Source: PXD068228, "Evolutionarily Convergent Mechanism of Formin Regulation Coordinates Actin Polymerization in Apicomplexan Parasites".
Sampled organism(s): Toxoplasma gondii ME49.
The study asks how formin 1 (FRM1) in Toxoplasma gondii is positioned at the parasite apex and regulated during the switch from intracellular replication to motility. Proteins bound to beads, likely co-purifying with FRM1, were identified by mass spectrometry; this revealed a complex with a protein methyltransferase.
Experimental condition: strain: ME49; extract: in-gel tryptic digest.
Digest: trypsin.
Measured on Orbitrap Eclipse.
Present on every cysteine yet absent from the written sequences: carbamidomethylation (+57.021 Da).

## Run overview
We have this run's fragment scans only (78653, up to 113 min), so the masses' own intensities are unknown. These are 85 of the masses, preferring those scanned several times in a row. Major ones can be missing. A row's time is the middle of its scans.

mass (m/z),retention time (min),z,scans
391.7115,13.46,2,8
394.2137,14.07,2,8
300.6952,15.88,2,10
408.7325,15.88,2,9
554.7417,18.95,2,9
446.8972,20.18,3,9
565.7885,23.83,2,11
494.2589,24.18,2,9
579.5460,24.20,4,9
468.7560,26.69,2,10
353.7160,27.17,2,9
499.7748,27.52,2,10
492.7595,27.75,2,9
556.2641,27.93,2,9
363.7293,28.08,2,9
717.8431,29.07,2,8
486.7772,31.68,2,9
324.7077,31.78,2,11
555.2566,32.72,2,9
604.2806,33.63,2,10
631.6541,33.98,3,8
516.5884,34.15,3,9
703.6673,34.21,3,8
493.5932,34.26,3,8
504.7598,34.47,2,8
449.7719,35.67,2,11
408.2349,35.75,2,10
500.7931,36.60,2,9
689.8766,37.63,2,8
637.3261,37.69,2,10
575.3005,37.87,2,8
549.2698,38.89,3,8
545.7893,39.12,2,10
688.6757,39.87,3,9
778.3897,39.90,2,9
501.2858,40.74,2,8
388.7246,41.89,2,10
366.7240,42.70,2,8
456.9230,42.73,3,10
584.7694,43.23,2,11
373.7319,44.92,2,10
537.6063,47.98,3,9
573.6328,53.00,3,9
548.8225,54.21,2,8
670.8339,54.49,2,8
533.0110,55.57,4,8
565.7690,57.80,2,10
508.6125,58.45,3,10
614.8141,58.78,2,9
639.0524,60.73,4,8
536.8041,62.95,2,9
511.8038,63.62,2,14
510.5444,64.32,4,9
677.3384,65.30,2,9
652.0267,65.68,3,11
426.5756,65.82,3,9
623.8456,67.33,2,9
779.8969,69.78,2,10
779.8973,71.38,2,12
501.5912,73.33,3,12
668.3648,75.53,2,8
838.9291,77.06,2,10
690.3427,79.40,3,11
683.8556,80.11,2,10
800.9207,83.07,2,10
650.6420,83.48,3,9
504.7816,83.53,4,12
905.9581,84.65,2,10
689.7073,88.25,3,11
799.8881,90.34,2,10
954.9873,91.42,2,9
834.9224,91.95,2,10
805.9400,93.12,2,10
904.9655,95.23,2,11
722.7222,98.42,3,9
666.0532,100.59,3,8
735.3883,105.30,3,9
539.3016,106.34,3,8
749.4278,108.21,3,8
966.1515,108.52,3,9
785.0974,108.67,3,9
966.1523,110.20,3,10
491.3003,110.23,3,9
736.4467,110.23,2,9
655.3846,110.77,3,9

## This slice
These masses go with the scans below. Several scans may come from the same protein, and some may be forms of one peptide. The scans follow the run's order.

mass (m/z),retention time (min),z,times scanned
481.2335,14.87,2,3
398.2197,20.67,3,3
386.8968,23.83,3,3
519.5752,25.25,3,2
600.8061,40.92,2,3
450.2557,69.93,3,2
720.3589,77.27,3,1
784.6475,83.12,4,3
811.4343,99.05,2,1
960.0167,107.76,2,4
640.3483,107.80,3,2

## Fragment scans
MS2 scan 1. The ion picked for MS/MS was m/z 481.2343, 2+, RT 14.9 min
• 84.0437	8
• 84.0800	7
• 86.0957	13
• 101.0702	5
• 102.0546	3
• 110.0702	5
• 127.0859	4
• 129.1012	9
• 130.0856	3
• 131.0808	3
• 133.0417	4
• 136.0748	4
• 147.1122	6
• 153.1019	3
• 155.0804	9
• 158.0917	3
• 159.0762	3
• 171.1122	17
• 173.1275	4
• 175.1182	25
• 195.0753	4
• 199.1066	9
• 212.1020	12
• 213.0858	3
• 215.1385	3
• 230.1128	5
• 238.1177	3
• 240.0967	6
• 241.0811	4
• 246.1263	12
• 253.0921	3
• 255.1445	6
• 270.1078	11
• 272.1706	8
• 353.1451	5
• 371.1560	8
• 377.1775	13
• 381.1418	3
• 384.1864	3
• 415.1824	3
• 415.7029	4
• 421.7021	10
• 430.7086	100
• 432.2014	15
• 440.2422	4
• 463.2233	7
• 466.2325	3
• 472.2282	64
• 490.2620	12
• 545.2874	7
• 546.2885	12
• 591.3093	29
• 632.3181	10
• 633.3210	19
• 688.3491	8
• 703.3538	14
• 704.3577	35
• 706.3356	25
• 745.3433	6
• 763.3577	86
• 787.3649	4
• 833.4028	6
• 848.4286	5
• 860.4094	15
Annotated peaks: y(1) = 175.12; y(3) = 377.18; y(4) = 490.26; y(5) = 591.31; y(6) = 706.34; y(7) = 763.36; y(8) = 860.41; y(8)(2+) = 430.71; b(2) = 199.11; b(4) = 371.16; y(1)-NH3 = 158.09; y(7)-H2O = 745.34; y(8)-H2O(2+) = 421.70; b(3)-H2O = 238.12; b(4)-H2O = 353.15; a(2) = 171.11; p-H2O(2+) = 472.23; int PG-CO = 127.09; int PG = 155.08; int TI = 215.14; int PGD = 270.11; imm. L/I = 86.10
Plausible peptides:
* TPGDTISDR (99%)

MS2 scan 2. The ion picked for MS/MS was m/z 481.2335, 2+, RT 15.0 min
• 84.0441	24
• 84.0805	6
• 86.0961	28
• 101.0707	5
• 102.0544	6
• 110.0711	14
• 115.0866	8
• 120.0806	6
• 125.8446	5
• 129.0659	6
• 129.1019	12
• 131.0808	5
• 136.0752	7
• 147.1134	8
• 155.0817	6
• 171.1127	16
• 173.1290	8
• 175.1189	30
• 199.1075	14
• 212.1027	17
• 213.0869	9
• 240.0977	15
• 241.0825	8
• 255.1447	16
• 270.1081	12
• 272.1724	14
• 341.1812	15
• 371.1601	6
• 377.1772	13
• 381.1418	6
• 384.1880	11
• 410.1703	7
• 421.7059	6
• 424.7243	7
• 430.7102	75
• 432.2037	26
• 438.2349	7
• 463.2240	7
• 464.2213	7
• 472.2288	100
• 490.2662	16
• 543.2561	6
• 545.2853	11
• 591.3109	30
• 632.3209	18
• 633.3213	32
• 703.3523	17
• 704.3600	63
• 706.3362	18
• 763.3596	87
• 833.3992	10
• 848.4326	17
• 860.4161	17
Same precursor as scan 1 and at about the same time. Recurring here: that scan's y(1), y(3), y(4), y(5), y(6), y(7), y(8) and y(8)(2+).
Annotated peaks: y(1) = 175.12; y(3) = 377.18; y(4) = 490.27; y(5) = 591.31; y(6) = 706.34; y(7) = 763.36; y(8) = 860.42; y(8)(2+) = 430.71; b(2) = 199.11; b(4) = 371.16; y(8)-H2O(2+) = 421.71; a(2) = 171.11; p-H2O(2+) = 472.23; int PG = 155.08; int PGD = 270.11; imm. L/I = 86.10
Plausible peptides:
* TPGDTISDR (99%)

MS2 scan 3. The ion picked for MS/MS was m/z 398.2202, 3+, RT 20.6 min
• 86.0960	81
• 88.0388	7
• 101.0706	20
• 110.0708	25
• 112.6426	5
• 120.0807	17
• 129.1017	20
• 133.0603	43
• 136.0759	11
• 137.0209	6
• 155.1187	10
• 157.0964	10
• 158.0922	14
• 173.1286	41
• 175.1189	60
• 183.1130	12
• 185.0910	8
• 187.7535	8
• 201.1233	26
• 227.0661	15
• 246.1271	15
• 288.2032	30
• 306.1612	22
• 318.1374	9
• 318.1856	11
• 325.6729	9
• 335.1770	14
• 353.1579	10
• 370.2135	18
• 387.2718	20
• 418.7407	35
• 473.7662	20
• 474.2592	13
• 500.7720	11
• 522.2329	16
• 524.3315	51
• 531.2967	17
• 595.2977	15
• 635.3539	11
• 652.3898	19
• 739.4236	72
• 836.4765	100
Annotated peaks: y(1) = 175.12; y(2) = 288.20; y(3) = 387.27; y(4) = 524.33; y(5) = 652.39; y(6) = 739.42; y(6)(2+) = 370.21; y(7) = 836.48; y(7)(2+) = 418.74; y(1)-NH3 = 158.09; y(5)-NH3(2+) = 318.19; y(8)-H2O(2+) = 473.77; y(8)-NH3(2+) = 474.26; a(2) = 201.12; int PS-CO = 157.10; int PS = 185.09; int SQH = 353.16; imm. L/I = 86.10; imm. D = 88.04; imm. Q = 101.07; imm. H = 110.07
Plausible peptides:
* IDQPSQHVLR (99%)

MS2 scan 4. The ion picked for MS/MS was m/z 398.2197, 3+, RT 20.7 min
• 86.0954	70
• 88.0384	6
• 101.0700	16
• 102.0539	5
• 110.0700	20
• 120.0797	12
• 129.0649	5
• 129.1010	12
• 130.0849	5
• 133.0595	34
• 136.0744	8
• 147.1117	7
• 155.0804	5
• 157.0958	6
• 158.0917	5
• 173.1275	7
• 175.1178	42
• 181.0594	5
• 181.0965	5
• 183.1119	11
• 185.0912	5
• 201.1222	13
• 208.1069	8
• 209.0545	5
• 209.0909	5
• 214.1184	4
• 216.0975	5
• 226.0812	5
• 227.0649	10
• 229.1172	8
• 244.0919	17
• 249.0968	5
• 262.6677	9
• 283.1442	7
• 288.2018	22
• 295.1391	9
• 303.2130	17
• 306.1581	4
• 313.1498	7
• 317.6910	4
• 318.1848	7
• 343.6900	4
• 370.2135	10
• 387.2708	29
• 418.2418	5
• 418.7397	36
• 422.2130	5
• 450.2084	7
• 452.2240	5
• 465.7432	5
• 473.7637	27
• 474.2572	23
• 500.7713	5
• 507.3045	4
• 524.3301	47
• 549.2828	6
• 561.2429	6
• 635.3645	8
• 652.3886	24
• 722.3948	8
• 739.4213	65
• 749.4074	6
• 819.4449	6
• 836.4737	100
Same precursor as scan 3 and at about the same time. Recurring here: scan 3's y(2), y(3), y(4), y(5), y(6), y(6)(2+), y(7) and y(7)(2+).
Annotated peaks: y(1) = 175.12; y(2) = 288.20; y(3) = 387.27; y(4) = 524.33; y(4)(2+) = 262.67; y(5) = 652.39; y(6) = 739.42; y(6)(2+) = 370.21; y(7) = 836.47; y(7)(2+) = 418.74; b(2) = 229.12; y(1)-NH3 = 158.09; y(4)-NH3 = 507.30; y(5)-NH3 = 635.36; y(5)-NH3(2+) = 318.18; y(6)-NH3 = 722.39; y(7)-NH3 = 819.44; y(8)-H2O(2+) = 473.76; y(8)-NH3(2+) = 474.26; a(2) = 201.12; int PS-CO = 157.10; int PS = 185.09; int SQ = 216.10; int DQ = 244.09; int QPS-H2O = 295.14; int QPS = 313.15; int PSQH = 450.21; int SQHV = 452.22; imm. L/I = 86.10; imm. D = 88.04; imm. Q = 101.07; imm. H = 110.07
Plausible peptides:
* IDQPSQHVLR (99%)

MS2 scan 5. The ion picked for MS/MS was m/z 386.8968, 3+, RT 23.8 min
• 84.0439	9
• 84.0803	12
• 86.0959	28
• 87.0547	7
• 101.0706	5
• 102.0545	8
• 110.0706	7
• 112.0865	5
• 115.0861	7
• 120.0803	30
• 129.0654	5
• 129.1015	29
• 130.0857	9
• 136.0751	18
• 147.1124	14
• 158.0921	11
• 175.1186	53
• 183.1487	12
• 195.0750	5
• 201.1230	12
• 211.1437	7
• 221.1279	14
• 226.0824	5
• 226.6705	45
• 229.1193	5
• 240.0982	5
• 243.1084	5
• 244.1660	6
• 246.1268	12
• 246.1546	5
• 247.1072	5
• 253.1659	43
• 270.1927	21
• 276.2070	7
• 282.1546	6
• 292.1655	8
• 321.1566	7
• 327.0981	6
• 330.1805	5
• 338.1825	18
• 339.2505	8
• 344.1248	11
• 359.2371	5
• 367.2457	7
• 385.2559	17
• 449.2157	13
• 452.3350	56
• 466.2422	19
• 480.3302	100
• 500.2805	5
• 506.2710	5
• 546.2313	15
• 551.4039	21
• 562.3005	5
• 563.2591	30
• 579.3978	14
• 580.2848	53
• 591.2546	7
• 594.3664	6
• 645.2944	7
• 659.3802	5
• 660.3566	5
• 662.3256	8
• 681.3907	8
Annotated peaks: y(1) = 175.12; y(2) = 338.18; y(3) = 466.24; y(4) = 580.28; b(2) = 270.19; b(3) = 367.25; b(4) = 480.33; b(5) = 579.40; y(1)-NH3 = 158.09; y(2)-NH3 = 321.16; y(3)-NH3 = 449.22; y(4)-NH3 = 563.26; y(5)-NH3 = 662.33; b(2)-NH3 = 253.17; a(3) = 339.25; a(4) = 452.34; a(5) = 551.40; int PL-CO = 183.15; int PL = 211.14; int NQ = 243.11; imm. Q-NH3 = 84.04; imm. L/I = 86.10; imm. N = 87.05; imm. Q = 101.07; imm. R-NH3 = 112.09; imm. Y = 136.08
Plausible peptides:
* IRPLVNQYR (99%)

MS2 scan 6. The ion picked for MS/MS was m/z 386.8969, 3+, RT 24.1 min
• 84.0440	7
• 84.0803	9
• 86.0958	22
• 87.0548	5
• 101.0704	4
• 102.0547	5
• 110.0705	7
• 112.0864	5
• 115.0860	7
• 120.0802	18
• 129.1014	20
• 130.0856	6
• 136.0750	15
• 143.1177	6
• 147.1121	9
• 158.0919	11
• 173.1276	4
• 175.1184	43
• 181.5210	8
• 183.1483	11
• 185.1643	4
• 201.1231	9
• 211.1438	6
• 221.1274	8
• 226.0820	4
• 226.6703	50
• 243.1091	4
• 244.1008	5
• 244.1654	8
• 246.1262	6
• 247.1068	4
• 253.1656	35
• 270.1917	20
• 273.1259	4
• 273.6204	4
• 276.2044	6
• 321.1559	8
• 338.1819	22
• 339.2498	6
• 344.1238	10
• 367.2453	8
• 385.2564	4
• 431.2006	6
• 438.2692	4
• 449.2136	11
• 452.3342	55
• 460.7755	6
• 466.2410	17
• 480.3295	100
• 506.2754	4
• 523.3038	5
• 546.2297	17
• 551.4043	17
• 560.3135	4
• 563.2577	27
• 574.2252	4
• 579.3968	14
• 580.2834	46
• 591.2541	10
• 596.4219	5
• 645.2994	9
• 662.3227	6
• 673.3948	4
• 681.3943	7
The same precursor as scan 5 and at about the same time. Recurring here: scan 5's b(2), b(3), b(4), b(5), y(1), y(2), y(3) and y(4).
Annotated peaks: y(1) = 175.12; y(2) = 338.18; y(3) = 466.24; y(4) = 580.28; y(8)(2+) = 523.30; b(2) = 270.19; b(3) = 367.25; b(4) = 480.33; b(5) = 579.40; y(1)-NH3 = 158.09; y(2)-NH3 = 321.16; y(3)-NH3 = 449.21; y(4)-NH3 = 563.26; y(5)-NH3 = 662.32; b(2)-NH3 = 253.17; a(3) = 339.25; a(4) = 452.33; a(5) = 551.40; int PL-CO = 183.15; int PL = 211.14; int NQ = 243.11; imm. Q-NH3 = 84.04; imm. L/I = 86.10; imm. N = 87.05; imm. Q = 101.07; imm. R-NH3 = 112.09; imm. Y = 136.08
Plausible peptides:
* IRPLVNQYR (99%)

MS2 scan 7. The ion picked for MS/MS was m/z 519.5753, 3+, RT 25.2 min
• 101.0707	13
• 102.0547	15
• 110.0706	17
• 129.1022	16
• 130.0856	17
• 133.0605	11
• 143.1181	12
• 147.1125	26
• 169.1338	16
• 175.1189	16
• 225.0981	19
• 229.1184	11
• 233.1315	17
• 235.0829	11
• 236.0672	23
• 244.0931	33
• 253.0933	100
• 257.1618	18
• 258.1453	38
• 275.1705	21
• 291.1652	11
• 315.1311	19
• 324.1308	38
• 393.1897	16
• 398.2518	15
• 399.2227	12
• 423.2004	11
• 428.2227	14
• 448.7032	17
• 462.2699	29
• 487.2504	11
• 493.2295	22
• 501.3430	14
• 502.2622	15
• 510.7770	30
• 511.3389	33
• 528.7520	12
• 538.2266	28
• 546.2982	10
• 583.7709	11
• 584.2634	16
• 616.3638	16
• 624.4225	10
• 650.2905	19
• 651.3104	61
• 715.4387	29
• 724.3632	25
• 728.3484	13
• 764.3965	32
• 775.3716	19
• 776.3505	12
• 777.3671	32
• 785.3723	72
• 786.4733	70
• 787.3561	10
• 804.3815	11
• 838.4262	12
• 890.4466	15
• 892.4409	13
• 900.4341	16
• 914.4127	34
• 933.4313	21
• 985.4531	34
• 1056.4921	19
Annotated peaks: y(1) = 147.11; y(3) = 291.17; y(4) = 428.22; y(7) = 728.35; y(8) = 785.37; y(8)(2+) = 393.19; y(9) = 914.41; y(10) = 985.45; y(10)(2+) = 493.23; y(11) = 1056.49; y(11)(2+) = 528.75; y(13)(2+) = 650.29; b(3) = 258.15; y(1)-H2O = 129.10; y(1)-NH3 = 130.09; y(9)-H2O(2+) = 448.70; y(12)-H2O(2+) = 583.77; y(12)-NH3(2+) = 584.26; int EGG = 244.09; int DQA = 315.13; imm. Q = 101.07; imm. E = 102.05; imm. H = 110.07
Plausible peptides:
* SGIDQAAEGGGWHGSK (99%)

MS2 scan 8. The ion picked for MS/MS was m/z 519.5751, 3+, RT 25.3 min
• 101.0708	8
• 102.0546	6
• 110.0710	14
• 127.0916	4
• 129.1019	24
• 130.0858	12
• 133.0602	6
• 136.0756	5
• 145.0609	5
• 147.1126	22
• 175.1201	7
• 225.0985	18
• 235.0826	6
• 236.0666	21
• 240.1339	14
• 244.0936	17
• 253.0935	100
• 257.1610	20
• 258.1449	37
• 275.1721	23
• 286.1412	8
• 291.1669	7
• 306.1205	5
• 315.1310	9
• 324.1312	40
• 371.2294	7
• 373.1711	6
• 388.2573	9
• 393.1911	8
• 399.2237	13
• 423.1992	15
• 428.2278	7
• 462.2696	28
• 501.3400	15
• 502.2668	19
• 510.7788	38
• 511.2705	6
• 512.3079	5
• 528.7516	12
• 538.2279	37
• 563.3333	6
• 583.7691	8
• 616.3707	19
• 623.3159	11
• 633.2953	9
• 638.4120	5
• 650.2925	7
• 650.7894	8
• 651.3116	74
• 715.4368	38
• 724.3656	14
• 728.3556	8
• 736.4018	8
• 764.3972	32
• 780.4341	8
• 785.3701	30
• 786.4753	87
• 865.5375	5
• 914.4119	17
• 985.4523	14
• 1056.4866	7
Same precursor as scan 7 and at about the same time. The peaks in common include that scan's y(7), y(8), y(8)(2+), y(9), y(10), y(11), y(11)(2+) and y(13)(2+).
Annotated peaks: y(1) = 147.11; y(3) = 291.17; y(4) = 428.23; y(7) = 728.36; y(8) = 785.37; y(8)(2+) = 393.19; y(9) = 914.41; y(10) = 985.45; y(11) = 1056.49; y(11)(2+) = 528.75; y(13)(2+) = 650.29; b(2) = 145.06; b(3) = 258.14; b(4) = 373.17; y(1)-H2O = 129.10; y(1)-NH3 = 130.09; y(12)-H2O(2+) = 583.77; b(3)-H2O = 240.13; int EGG = 244.09; int GID = 286.14; int DQA = 315.13; imm. Q = 101.07; imm. E = 102.05; imm. H = 110.07; y(13)(2+) iso1 = 650.79
Plausible peptides:
* SGIDQAAEGGGWHGSK (99%)

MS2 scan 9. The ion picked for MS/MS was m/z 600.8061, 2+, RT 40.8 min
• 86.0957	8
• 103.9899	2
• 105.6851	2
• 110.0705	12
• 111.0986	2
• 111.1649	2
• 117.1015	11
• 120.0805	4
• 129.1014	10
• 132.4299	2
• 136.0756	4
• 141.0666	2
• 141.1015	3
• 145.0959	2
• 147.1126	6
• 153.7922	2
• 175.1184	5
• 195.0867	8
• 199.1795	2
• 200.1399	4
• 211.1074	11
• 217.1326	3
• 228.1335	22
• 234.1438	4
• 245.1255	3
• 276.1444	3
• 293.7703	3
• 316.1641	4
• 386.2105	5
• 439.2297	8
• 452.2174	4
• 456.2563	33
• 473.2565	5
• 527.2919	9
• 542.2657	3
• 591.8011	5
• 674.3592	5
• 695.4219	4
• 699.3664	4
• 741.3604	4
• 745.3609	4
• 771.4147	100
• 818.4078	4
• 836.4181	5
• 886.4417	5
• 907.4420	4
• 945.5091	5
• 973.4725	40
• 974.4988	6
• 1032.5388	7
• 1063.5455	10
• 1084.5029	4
Annotated peaks: y(1) = 175.12; y(4) = 456.26; y(5) = 527.29; y(6) = 674.36; y(7) = 771.41; y(7)(2+) = 386.21; y(8) = 886.44; y(9) = 973.47; b(2) = 228.13; y(2)-NH3 = 245.13; y(4)-NH3 = 439.23; y(10)-NH3 = 1084.50; y(10)-H2O(2+) = 542.27; b(2)-NH3 = 211.11; a(2) = 200.14; p-H2O(2+) = 591.80; int PFA = 316.16; imm. F = 120.08
Plausible peptides:
* VQSDPFAPPSR (99%)

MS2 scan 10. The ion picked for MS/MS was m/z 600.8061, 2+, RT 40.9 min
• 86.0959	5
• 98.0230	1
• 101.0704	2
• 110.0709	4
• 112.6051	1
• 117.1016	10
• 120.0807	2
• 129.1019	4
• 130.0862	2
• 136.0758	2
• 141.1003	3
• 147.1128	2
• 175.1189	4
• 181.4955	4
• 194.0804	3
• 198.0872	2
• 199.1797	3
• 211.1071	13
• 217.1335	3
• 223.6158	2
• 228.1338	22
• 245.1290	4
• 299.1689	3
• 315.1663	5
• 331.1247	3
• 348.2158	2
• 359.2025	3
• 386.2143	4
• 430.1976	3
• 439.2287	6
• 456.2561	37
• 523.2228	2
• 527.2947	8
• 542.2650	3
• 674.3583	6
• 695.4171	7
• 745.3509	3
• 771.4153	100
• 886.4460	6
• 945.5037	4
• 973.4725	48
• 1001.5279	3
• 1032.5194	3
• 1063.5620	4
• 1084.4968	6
The same precursor as scan 9 and at about the same time. Shared peaks include that scan's y(1), y(4), y(5), y(6), y(7), y(7)(2+), y(8) and y(9).
Annotated peaks: y(1) = 175.12; y(3) = 359.20; y(4) = 456.26; y(5) = 527.29; y(6) = 674.36; y(7) = 771.42; y(7)(2+) = 386.21; y(8) = 886.45; y(9) = 973.47; b(2) = 228.13; b(3) = 315.17; b(4) = 430.20; b(7) = 745.35; y(4)-NH3 = 439.23; y(10)-NH3 = 1084.50; y(10)-H2O(2+) = 542.27; b(2)-NH3 = 211.11; int PF-CO = 217.13; int PF = 245.13; int QSD = 331.12; imm. Q = 101.07; imm. F = 120.08
Plausible peptides:
* VQSDPFAPPSR (99%)

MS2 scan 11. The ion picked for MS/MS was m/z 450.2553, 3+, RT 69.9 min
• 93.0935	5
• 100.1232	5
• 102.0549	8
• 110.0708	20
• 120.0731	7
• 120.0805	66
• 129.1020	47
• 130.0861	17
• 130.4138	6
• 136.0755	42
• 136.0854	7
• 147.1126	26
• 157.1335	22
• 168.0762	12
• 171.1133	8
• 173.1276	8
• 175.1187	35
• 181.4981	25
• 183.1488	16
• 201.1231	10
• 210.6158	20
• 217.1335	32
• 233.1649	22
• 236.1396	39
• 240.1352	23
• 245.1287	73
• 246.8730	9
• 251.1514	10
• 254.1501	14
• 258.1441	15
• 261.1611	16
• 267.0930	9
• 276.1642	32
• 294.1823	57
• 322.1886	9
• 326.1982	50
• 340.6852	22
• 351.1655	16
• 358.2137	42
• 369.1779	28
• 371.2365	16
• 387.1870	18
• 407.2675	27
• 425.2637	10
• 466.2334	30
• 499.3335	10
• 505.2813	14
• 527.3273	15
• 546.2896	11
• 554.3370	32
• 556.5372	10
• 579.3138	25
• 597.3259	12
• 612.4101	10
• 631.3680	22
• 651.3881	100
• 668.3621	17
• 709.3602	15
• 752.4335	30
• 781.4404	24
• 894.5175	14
Annotated peaks: y(1) = 147.11; y(2) = 294.18; y(3) = 407.27; y(4) = 554.34; y(5) = 651.39; y(5)(2+) = 326.20; y(6) = 752.43; b(2) = 258.14; b(3) = 387.19; b(5) = 597.33; y(1)-H2O = 129.10; y(1)-NH3 = 130.09; b(2)-H2O = 240.14; b(3)-H2O = 369.18; b(4)-H2O = 466.23; b(5)-H2O = 579.31; b(6)-H2O(2+) = 340.69; a(1) = 102.05; int PF-CO = 217.13; int FI-CO = 233.16; int PF = 245.13; int FI = 261.16; int PFI = 358.21; int PFIF = 505.28; imm. F = 120.08
Plausible peptides:
* EKEPITPFIFK (99%)

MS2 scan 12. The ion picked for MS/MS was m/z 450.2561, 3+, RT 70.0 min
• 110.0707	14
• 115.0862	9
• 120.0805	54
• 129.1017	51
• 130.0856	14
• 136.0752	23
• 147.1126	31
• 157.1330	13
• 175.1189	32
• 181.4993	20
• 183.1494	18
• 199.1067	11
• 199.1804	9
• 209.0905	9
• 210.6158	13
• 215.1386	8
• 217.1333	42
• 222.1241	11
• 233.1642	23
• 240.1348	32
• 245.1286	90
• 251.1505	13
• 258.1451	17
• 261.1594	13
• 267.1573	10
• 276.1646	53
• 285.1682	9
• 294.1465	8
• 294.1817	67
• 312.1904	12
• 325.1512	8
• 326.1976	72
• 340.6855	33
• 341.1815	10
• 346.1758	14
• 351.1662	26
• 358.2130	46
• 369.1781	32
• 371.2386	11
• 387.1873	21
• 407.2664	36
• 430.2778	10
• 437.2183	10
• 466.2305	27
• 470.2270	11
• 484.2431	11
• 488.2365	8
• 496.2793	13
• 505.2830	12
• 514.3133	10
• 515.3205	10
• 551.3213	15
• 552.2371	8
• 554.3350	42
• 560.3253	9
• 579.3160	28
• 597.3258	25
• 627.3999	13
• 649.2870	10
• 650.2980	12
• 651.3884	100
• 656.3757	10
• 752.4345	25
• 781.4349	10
Same precursor as scan 11 and at about the same time. Shared peaks include that scan's b(5), y(1), y(2), y(3), y(4), y(5), y(5)(2+) and y(6).
Annotated peaks: y(1) = 147.11; y(2) = 294.18; y(3) = 407.27; y(4) = 554.34; y(5) = 651.39; y(5)(2+) = 326.20; y(6) = 752.43; b(2) = 258.15; b(3) = 387.19; b(4) = 484.24; b(5) = 597.33; y(1)-H2O = 129.10; y(1)-NH3 = 130.09; b(2)-H2O = 240.13; b(3)-H2O = 369.18; b(4)-H2O = 466.23; b(5)-H2O = 579.32; b(6)-H2O(2+) = 340.69; int TP = 199.11; int IT = 215.14; int PF-CO = 217.13; int FI-CO = 233.16; int PF = 245.13; int FI = 261.16; int PIT = 312.19; int TPF = 346.18; int PFI = 358.21; int PFIF = 505.28; imm. F = 120.08
Plausible peptides:
* EKEPITPFIFK (99%)

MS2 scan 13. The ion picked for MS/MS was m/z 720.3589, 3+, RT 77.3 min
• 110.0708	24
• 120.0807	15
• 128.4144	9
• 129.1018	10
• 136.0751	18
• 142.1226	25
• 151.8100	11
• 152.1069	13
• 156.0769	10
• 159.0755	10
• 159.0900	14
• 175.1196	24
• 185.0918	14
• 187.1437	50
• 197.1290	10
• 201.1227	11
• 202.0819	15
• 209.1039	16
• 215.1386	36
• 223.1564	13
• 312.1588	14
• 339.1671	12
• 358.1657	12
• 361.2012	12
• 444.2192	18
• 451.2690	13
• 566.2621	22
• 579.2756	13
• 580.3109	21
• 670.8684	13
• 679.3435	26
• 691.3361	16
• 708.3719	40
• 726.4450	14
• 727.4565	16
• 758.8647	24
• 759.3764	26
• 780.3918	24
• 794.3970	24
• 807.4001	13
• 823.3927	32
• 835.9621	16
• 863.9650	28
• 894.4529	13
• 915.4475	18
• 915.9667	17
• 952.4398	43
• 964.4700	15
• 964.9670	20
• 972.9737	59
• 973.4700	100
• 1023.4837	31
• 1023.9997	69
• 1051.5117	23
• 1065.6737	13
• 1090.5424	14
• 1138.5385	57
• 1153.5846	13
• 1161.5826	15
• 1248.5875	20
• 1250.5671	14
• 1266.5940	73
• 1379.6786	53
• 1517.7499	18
Annotated peaks: y(1) = 175.12; y(3) = 451.27; y(4) = 580.31; y(5) = 708.37; y(6) = 823.39; y(7) = 952.44; y(8) = 1051.51; y(9) = 1138.54; y(10) = 1266.59; y(11) = 1379.68; y(12)(2+) = 758.86; y(13)(2+) = 794.40; y(15)(2+) = 915.45; y(16)(2+) = 972.97; y(17)(2+) = 1023.48; b(2) = 215.14; b(7) = 780.39; y(5)-NH3 = 691.34; y(10)-H2O = 1248.59; y(16)-NH3(2+) = 964.47; b(2)-H2O = 197.13; b(3)-H2O = 312.16; b(10)-H2O = 1090.54; a(2) = 187.14; int AH = 209.10; imm. H = 110.07; imm. Y = 136.08; y(16)-NH3(2+) iso1 = 964.97; y(16)(2+) iso1 = 973.47
Plausible peptides:
* LTDLEAHIQSVEDQEYLR (99%)

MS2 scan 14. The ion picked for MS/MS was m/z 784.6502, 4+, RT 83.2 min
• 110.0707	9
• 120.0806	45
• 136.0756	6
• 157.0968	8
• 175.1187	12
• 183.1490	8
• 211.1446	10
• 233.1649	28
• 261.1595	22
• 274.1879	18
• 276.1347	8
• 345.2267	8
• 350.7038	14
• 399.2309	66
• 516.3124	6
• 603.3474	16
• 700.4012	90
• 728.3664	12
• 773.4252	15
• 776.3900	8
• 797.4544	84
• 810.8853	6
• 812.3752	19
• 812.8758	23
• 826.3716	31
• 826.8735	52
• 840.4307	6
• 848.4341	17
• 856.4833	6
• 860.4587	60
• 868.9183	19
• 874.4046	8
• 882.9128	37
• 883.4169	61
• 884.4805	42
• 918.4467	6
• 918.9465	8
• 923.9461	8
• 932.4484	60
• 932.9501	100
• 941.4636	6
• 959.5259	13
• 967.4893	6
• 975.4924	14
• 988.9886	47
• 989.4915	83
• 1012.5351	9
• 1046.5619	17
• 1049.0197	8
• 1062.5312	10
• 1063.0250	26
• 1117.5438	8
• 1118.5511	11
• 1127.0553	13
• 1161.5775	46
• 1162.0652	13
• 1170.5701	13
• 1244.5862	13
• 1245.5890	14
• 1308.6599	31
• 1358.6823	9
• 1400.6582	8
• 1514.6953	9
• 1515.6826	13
Annotated peaks: y(1) = 175.12; y(2) = 274.19; y(4) = 516.31; y(5) = 603.35; y(6) = 700.40; y(6)(2+) = 350.70; y(7) = 797.45; y(7)(2+) = 399.23; y(8) = 884.48; y(9) = 1012.54; b(8) = 840.43; b(9) = 941.46; b(15)(2+) = 826.37; b(16)(2+) = 882.91; b(17)(2+) = 932.45; b(18)(2+) = 988.99; b(19)(2+) = 1062.53; y(15)-NH3(2+) = 860.46; b(16)-NH3(2+) = 874.40; b(20)-H2O(2+) = 1117.54; int GV = 157.10; int PL-CO = 183.15; int PL = 211.14; int LF-CO = 233.16; int LF = 261.16; int FQ = 276.13; imm. H = 110.07; imm. F = 120.08; b(15)(2+) iso1 = 826.87; b(16)(2+) iso1 = 883.42; b(17)(2+) iso1 = 932.95; b(18)(2+) iso1 = 989.49
Plausible peptides:
* SGVDDRPLTSQQDDHLVLFQSPPSLEVR (99%)

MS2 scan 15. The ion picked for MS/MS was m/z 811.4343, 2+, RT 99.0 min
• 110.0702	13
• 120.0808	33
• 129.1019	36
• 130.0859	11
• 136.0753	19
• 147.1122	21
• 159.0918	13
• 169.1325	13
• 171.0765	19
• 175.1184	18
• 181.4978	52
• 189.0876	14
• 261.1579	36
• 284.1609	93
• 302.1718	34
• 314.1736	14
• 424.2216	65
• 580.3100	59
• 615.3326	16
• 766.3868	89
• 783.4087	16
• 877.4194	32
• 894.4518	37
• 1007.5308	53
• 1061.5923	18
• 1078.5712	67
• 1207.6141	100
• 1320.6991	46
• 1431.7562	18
Annotated peaks: y(1) = 147.11; y(2) = 261.16; y(3) = 424.22; y(5) = 580.31; y(6) = 766.39; y(7) = 894.45; y(8) = 1007.53; y(9) = 1078.57; y(10) = 1207.61; y(11) = 1320.70; b(2) = 189.09; b(3) = 302.17; b(6) = 615.33; y(1)-H2O = 129.10; y(1)-NH3 = 130.09; y(7)-NH3 = 877.42; b(2)-H2O = 171.08; b(3)-H2O = 284.16; int LEA = 314.17; imm. Y = 136.08; imm. W = 159.09
Plausible peptides:
* STLLEALQWGVYNK (99%)

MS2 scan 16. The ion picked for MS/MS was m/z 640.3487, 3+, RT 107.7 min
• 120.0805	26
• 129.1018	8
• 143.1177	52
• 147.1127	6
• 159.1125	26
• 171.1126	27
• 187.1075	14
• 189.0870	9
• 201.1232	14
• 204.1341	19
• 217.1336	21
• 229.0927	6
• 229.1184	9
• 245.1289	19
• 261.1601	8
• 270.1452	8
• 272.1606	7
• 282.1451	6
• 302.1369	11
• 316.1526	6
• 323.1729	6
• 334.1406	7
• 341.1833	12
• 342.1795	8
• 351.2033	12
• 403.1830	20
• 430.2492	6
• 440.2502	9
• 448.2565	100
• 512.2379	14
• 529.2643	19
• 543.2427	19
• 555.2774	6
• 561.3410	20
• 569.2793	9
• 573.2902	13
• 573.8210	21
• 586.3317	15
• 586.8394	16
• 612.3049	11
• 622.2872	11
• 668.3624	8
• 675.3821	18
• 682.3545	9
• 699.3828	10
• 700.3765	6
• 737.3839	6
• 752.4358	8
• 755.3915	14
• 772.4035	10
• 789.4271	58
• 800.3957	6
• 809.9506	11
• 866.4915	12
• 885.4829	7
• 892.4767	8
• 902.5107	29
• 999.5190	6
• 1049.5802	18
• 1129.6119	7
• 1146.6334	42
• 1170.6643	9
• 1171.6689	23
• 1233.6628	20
Annotated peaks: y(1) = 147.11; y(2) = 204.13; y(3) = 351.20; y(4) = 448.26; y(5) = 561.34; y(6) = 675.38; y(7) = 789.43; y(8) = 902.51; y(9) = 1049.58; y(10) = 1146.63; y(10)(2+) = 573.82; y(11) = 1233.66; b(2) = 171.11; b(3) = 272.16; b(6) = 573.29; y(1)-H2O = 129.10; y(2)-NH3 = 187.11; y(4)-H2O = 430.25; y(7)-NH3 = 772.40; y(8)-NH3 = 885.48; y(10)-NH3 = 1129.61; b(4)-H2O = 341.18; b(5)-H2O = 440.25; b(6)-H2O = 555.28; b(7)-H2O = 668.36; b(8)-H2O = 755.39; b(10)-H2O = 999.52; a(2) = 143.12; int TS = 189.09; int VT = 201.12; int PF-CO = 217.13; int NN = 229.09; int DI = 229.12; int PF = 245.13; int FI = 261.16; int SVD = 302.14; int DIS = 316.15; int INN = 342.18; int TSVD = 403.18; int PFINNL = 699.38; imm. F = 120.08
Plausible peptides:
* AVTSVDISPFINNLPFGK (99%)

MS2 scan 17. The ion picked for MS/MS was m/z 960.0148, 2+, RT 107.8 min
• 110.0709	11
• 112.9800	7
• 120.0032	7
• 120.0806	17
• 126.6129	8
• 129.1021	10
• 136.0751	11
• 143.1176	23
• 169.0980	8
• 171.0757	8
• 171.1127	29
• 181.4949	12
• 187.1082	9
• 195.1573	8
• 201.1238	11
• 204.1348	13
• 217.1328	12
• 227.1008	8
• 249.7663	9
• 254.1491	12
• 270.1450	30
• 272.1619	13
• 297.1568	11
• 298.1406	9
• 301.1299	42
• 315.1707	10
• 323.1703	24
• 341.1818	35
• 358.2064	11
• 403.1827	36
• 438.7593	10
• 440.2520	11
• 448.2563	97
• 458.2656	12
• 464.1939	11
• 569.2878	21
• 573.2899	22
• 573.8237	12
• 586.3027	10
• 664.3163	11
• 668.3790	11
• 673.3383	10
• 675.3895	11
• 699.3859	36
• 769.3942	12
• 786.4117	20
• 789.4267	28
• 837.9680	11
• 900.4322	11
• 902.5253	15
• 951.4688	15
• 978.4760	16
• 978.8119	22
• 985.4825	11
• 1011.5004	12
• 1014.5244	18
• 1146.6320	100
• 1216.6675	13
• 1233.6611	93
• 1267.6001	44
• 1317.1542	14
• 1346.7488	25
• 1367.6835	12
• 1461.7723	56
The same neutral mass as scan 16, in a different charge state and at about the same time. The peaks in common include scan 16's y(2), y(4), y(6), y(7), y(8), y(10), y(10)(2+) and y(11).
Annotated peaks: y(2) = 204.13; y(4) = 448.26; y(6) = 675.39; y(7) = 789.43; y(8) = 902.53; y(10) = 1146.63; y(10)(2+) = 573.82; y(11) = 1233.66; y(12) = 1346.75; y(13) = 1461.77; b(2) = 171.11; b(3) = 272.16; b(5) = 458.27; b(6) = 573.29; y(1)-H2O = 129.10; y(2)-NH3 = 187.11; b(3)-H2O = 254.15; b(4)-H2O = 341.18; b(5)-H2O = 440.25; a(2) = 143.12; int VT = 201.12; int TSVD = 403.18; int PFINN = 586.30; int PFINNL = 699.39; imm. F = 120.08
Plausible peptides:
* AVTSVDISPFINNLPFGK (99%)

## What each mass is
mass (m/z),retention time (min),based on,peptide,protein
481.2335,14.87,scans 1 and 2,TPGDTISDR,"ATPase, putative (S8F6L0)"
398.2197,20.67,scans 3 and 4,IDQPSQHVLR,"ATPase, putative (S8F6L0)"
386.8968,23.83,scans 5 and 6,IRPLVNQYR,"ATPase, putative (S8F6L0)"
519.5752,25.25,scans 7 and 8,SGIDQAAEGGGWHGSK,"ATPase, putative (S8F6L0)"
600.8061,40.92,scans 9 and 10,VQSDPFAPPSR,"ATPase, putative (S8F6L0)"
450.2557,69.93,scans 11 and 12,EKEPITPFIFK,"ATPase, putative (S8F6L0)"
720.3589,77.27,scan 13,LTDLEAHIQSVEDQEYLR,"ATPase, putative (S8F6L0)"
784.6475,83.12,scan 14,SGVDDRPLTSQQDDHLVLFQSPPSLEVR,"ATPase, putative (S8F6L0)"
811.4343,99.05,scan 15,STLLEALQWGVYNK,"ATPase, putative (S8F6L0)"
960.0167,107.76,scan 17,AVTSVDISPFINNLPFGK,"ATPase, putative (S8F6L0)"
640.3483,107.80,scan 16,AVTSVDISPFINNLPFGK,"ATPase, putative (S8F6L0)"

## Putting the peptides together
- Scans 1, 2, 3, 4, 5, 6, 7, 8, 9, 10, 11, 12, 13, 14, 15, 16 and 17: 10 peptides of ATPase, putative (TGME49_255350, S8F6L0). These scans cover residues 90-100, 141-156, 162-171, 225-242, 264-291, 321-334, 359-376, 432-451 and 508-516 of its 656 residues.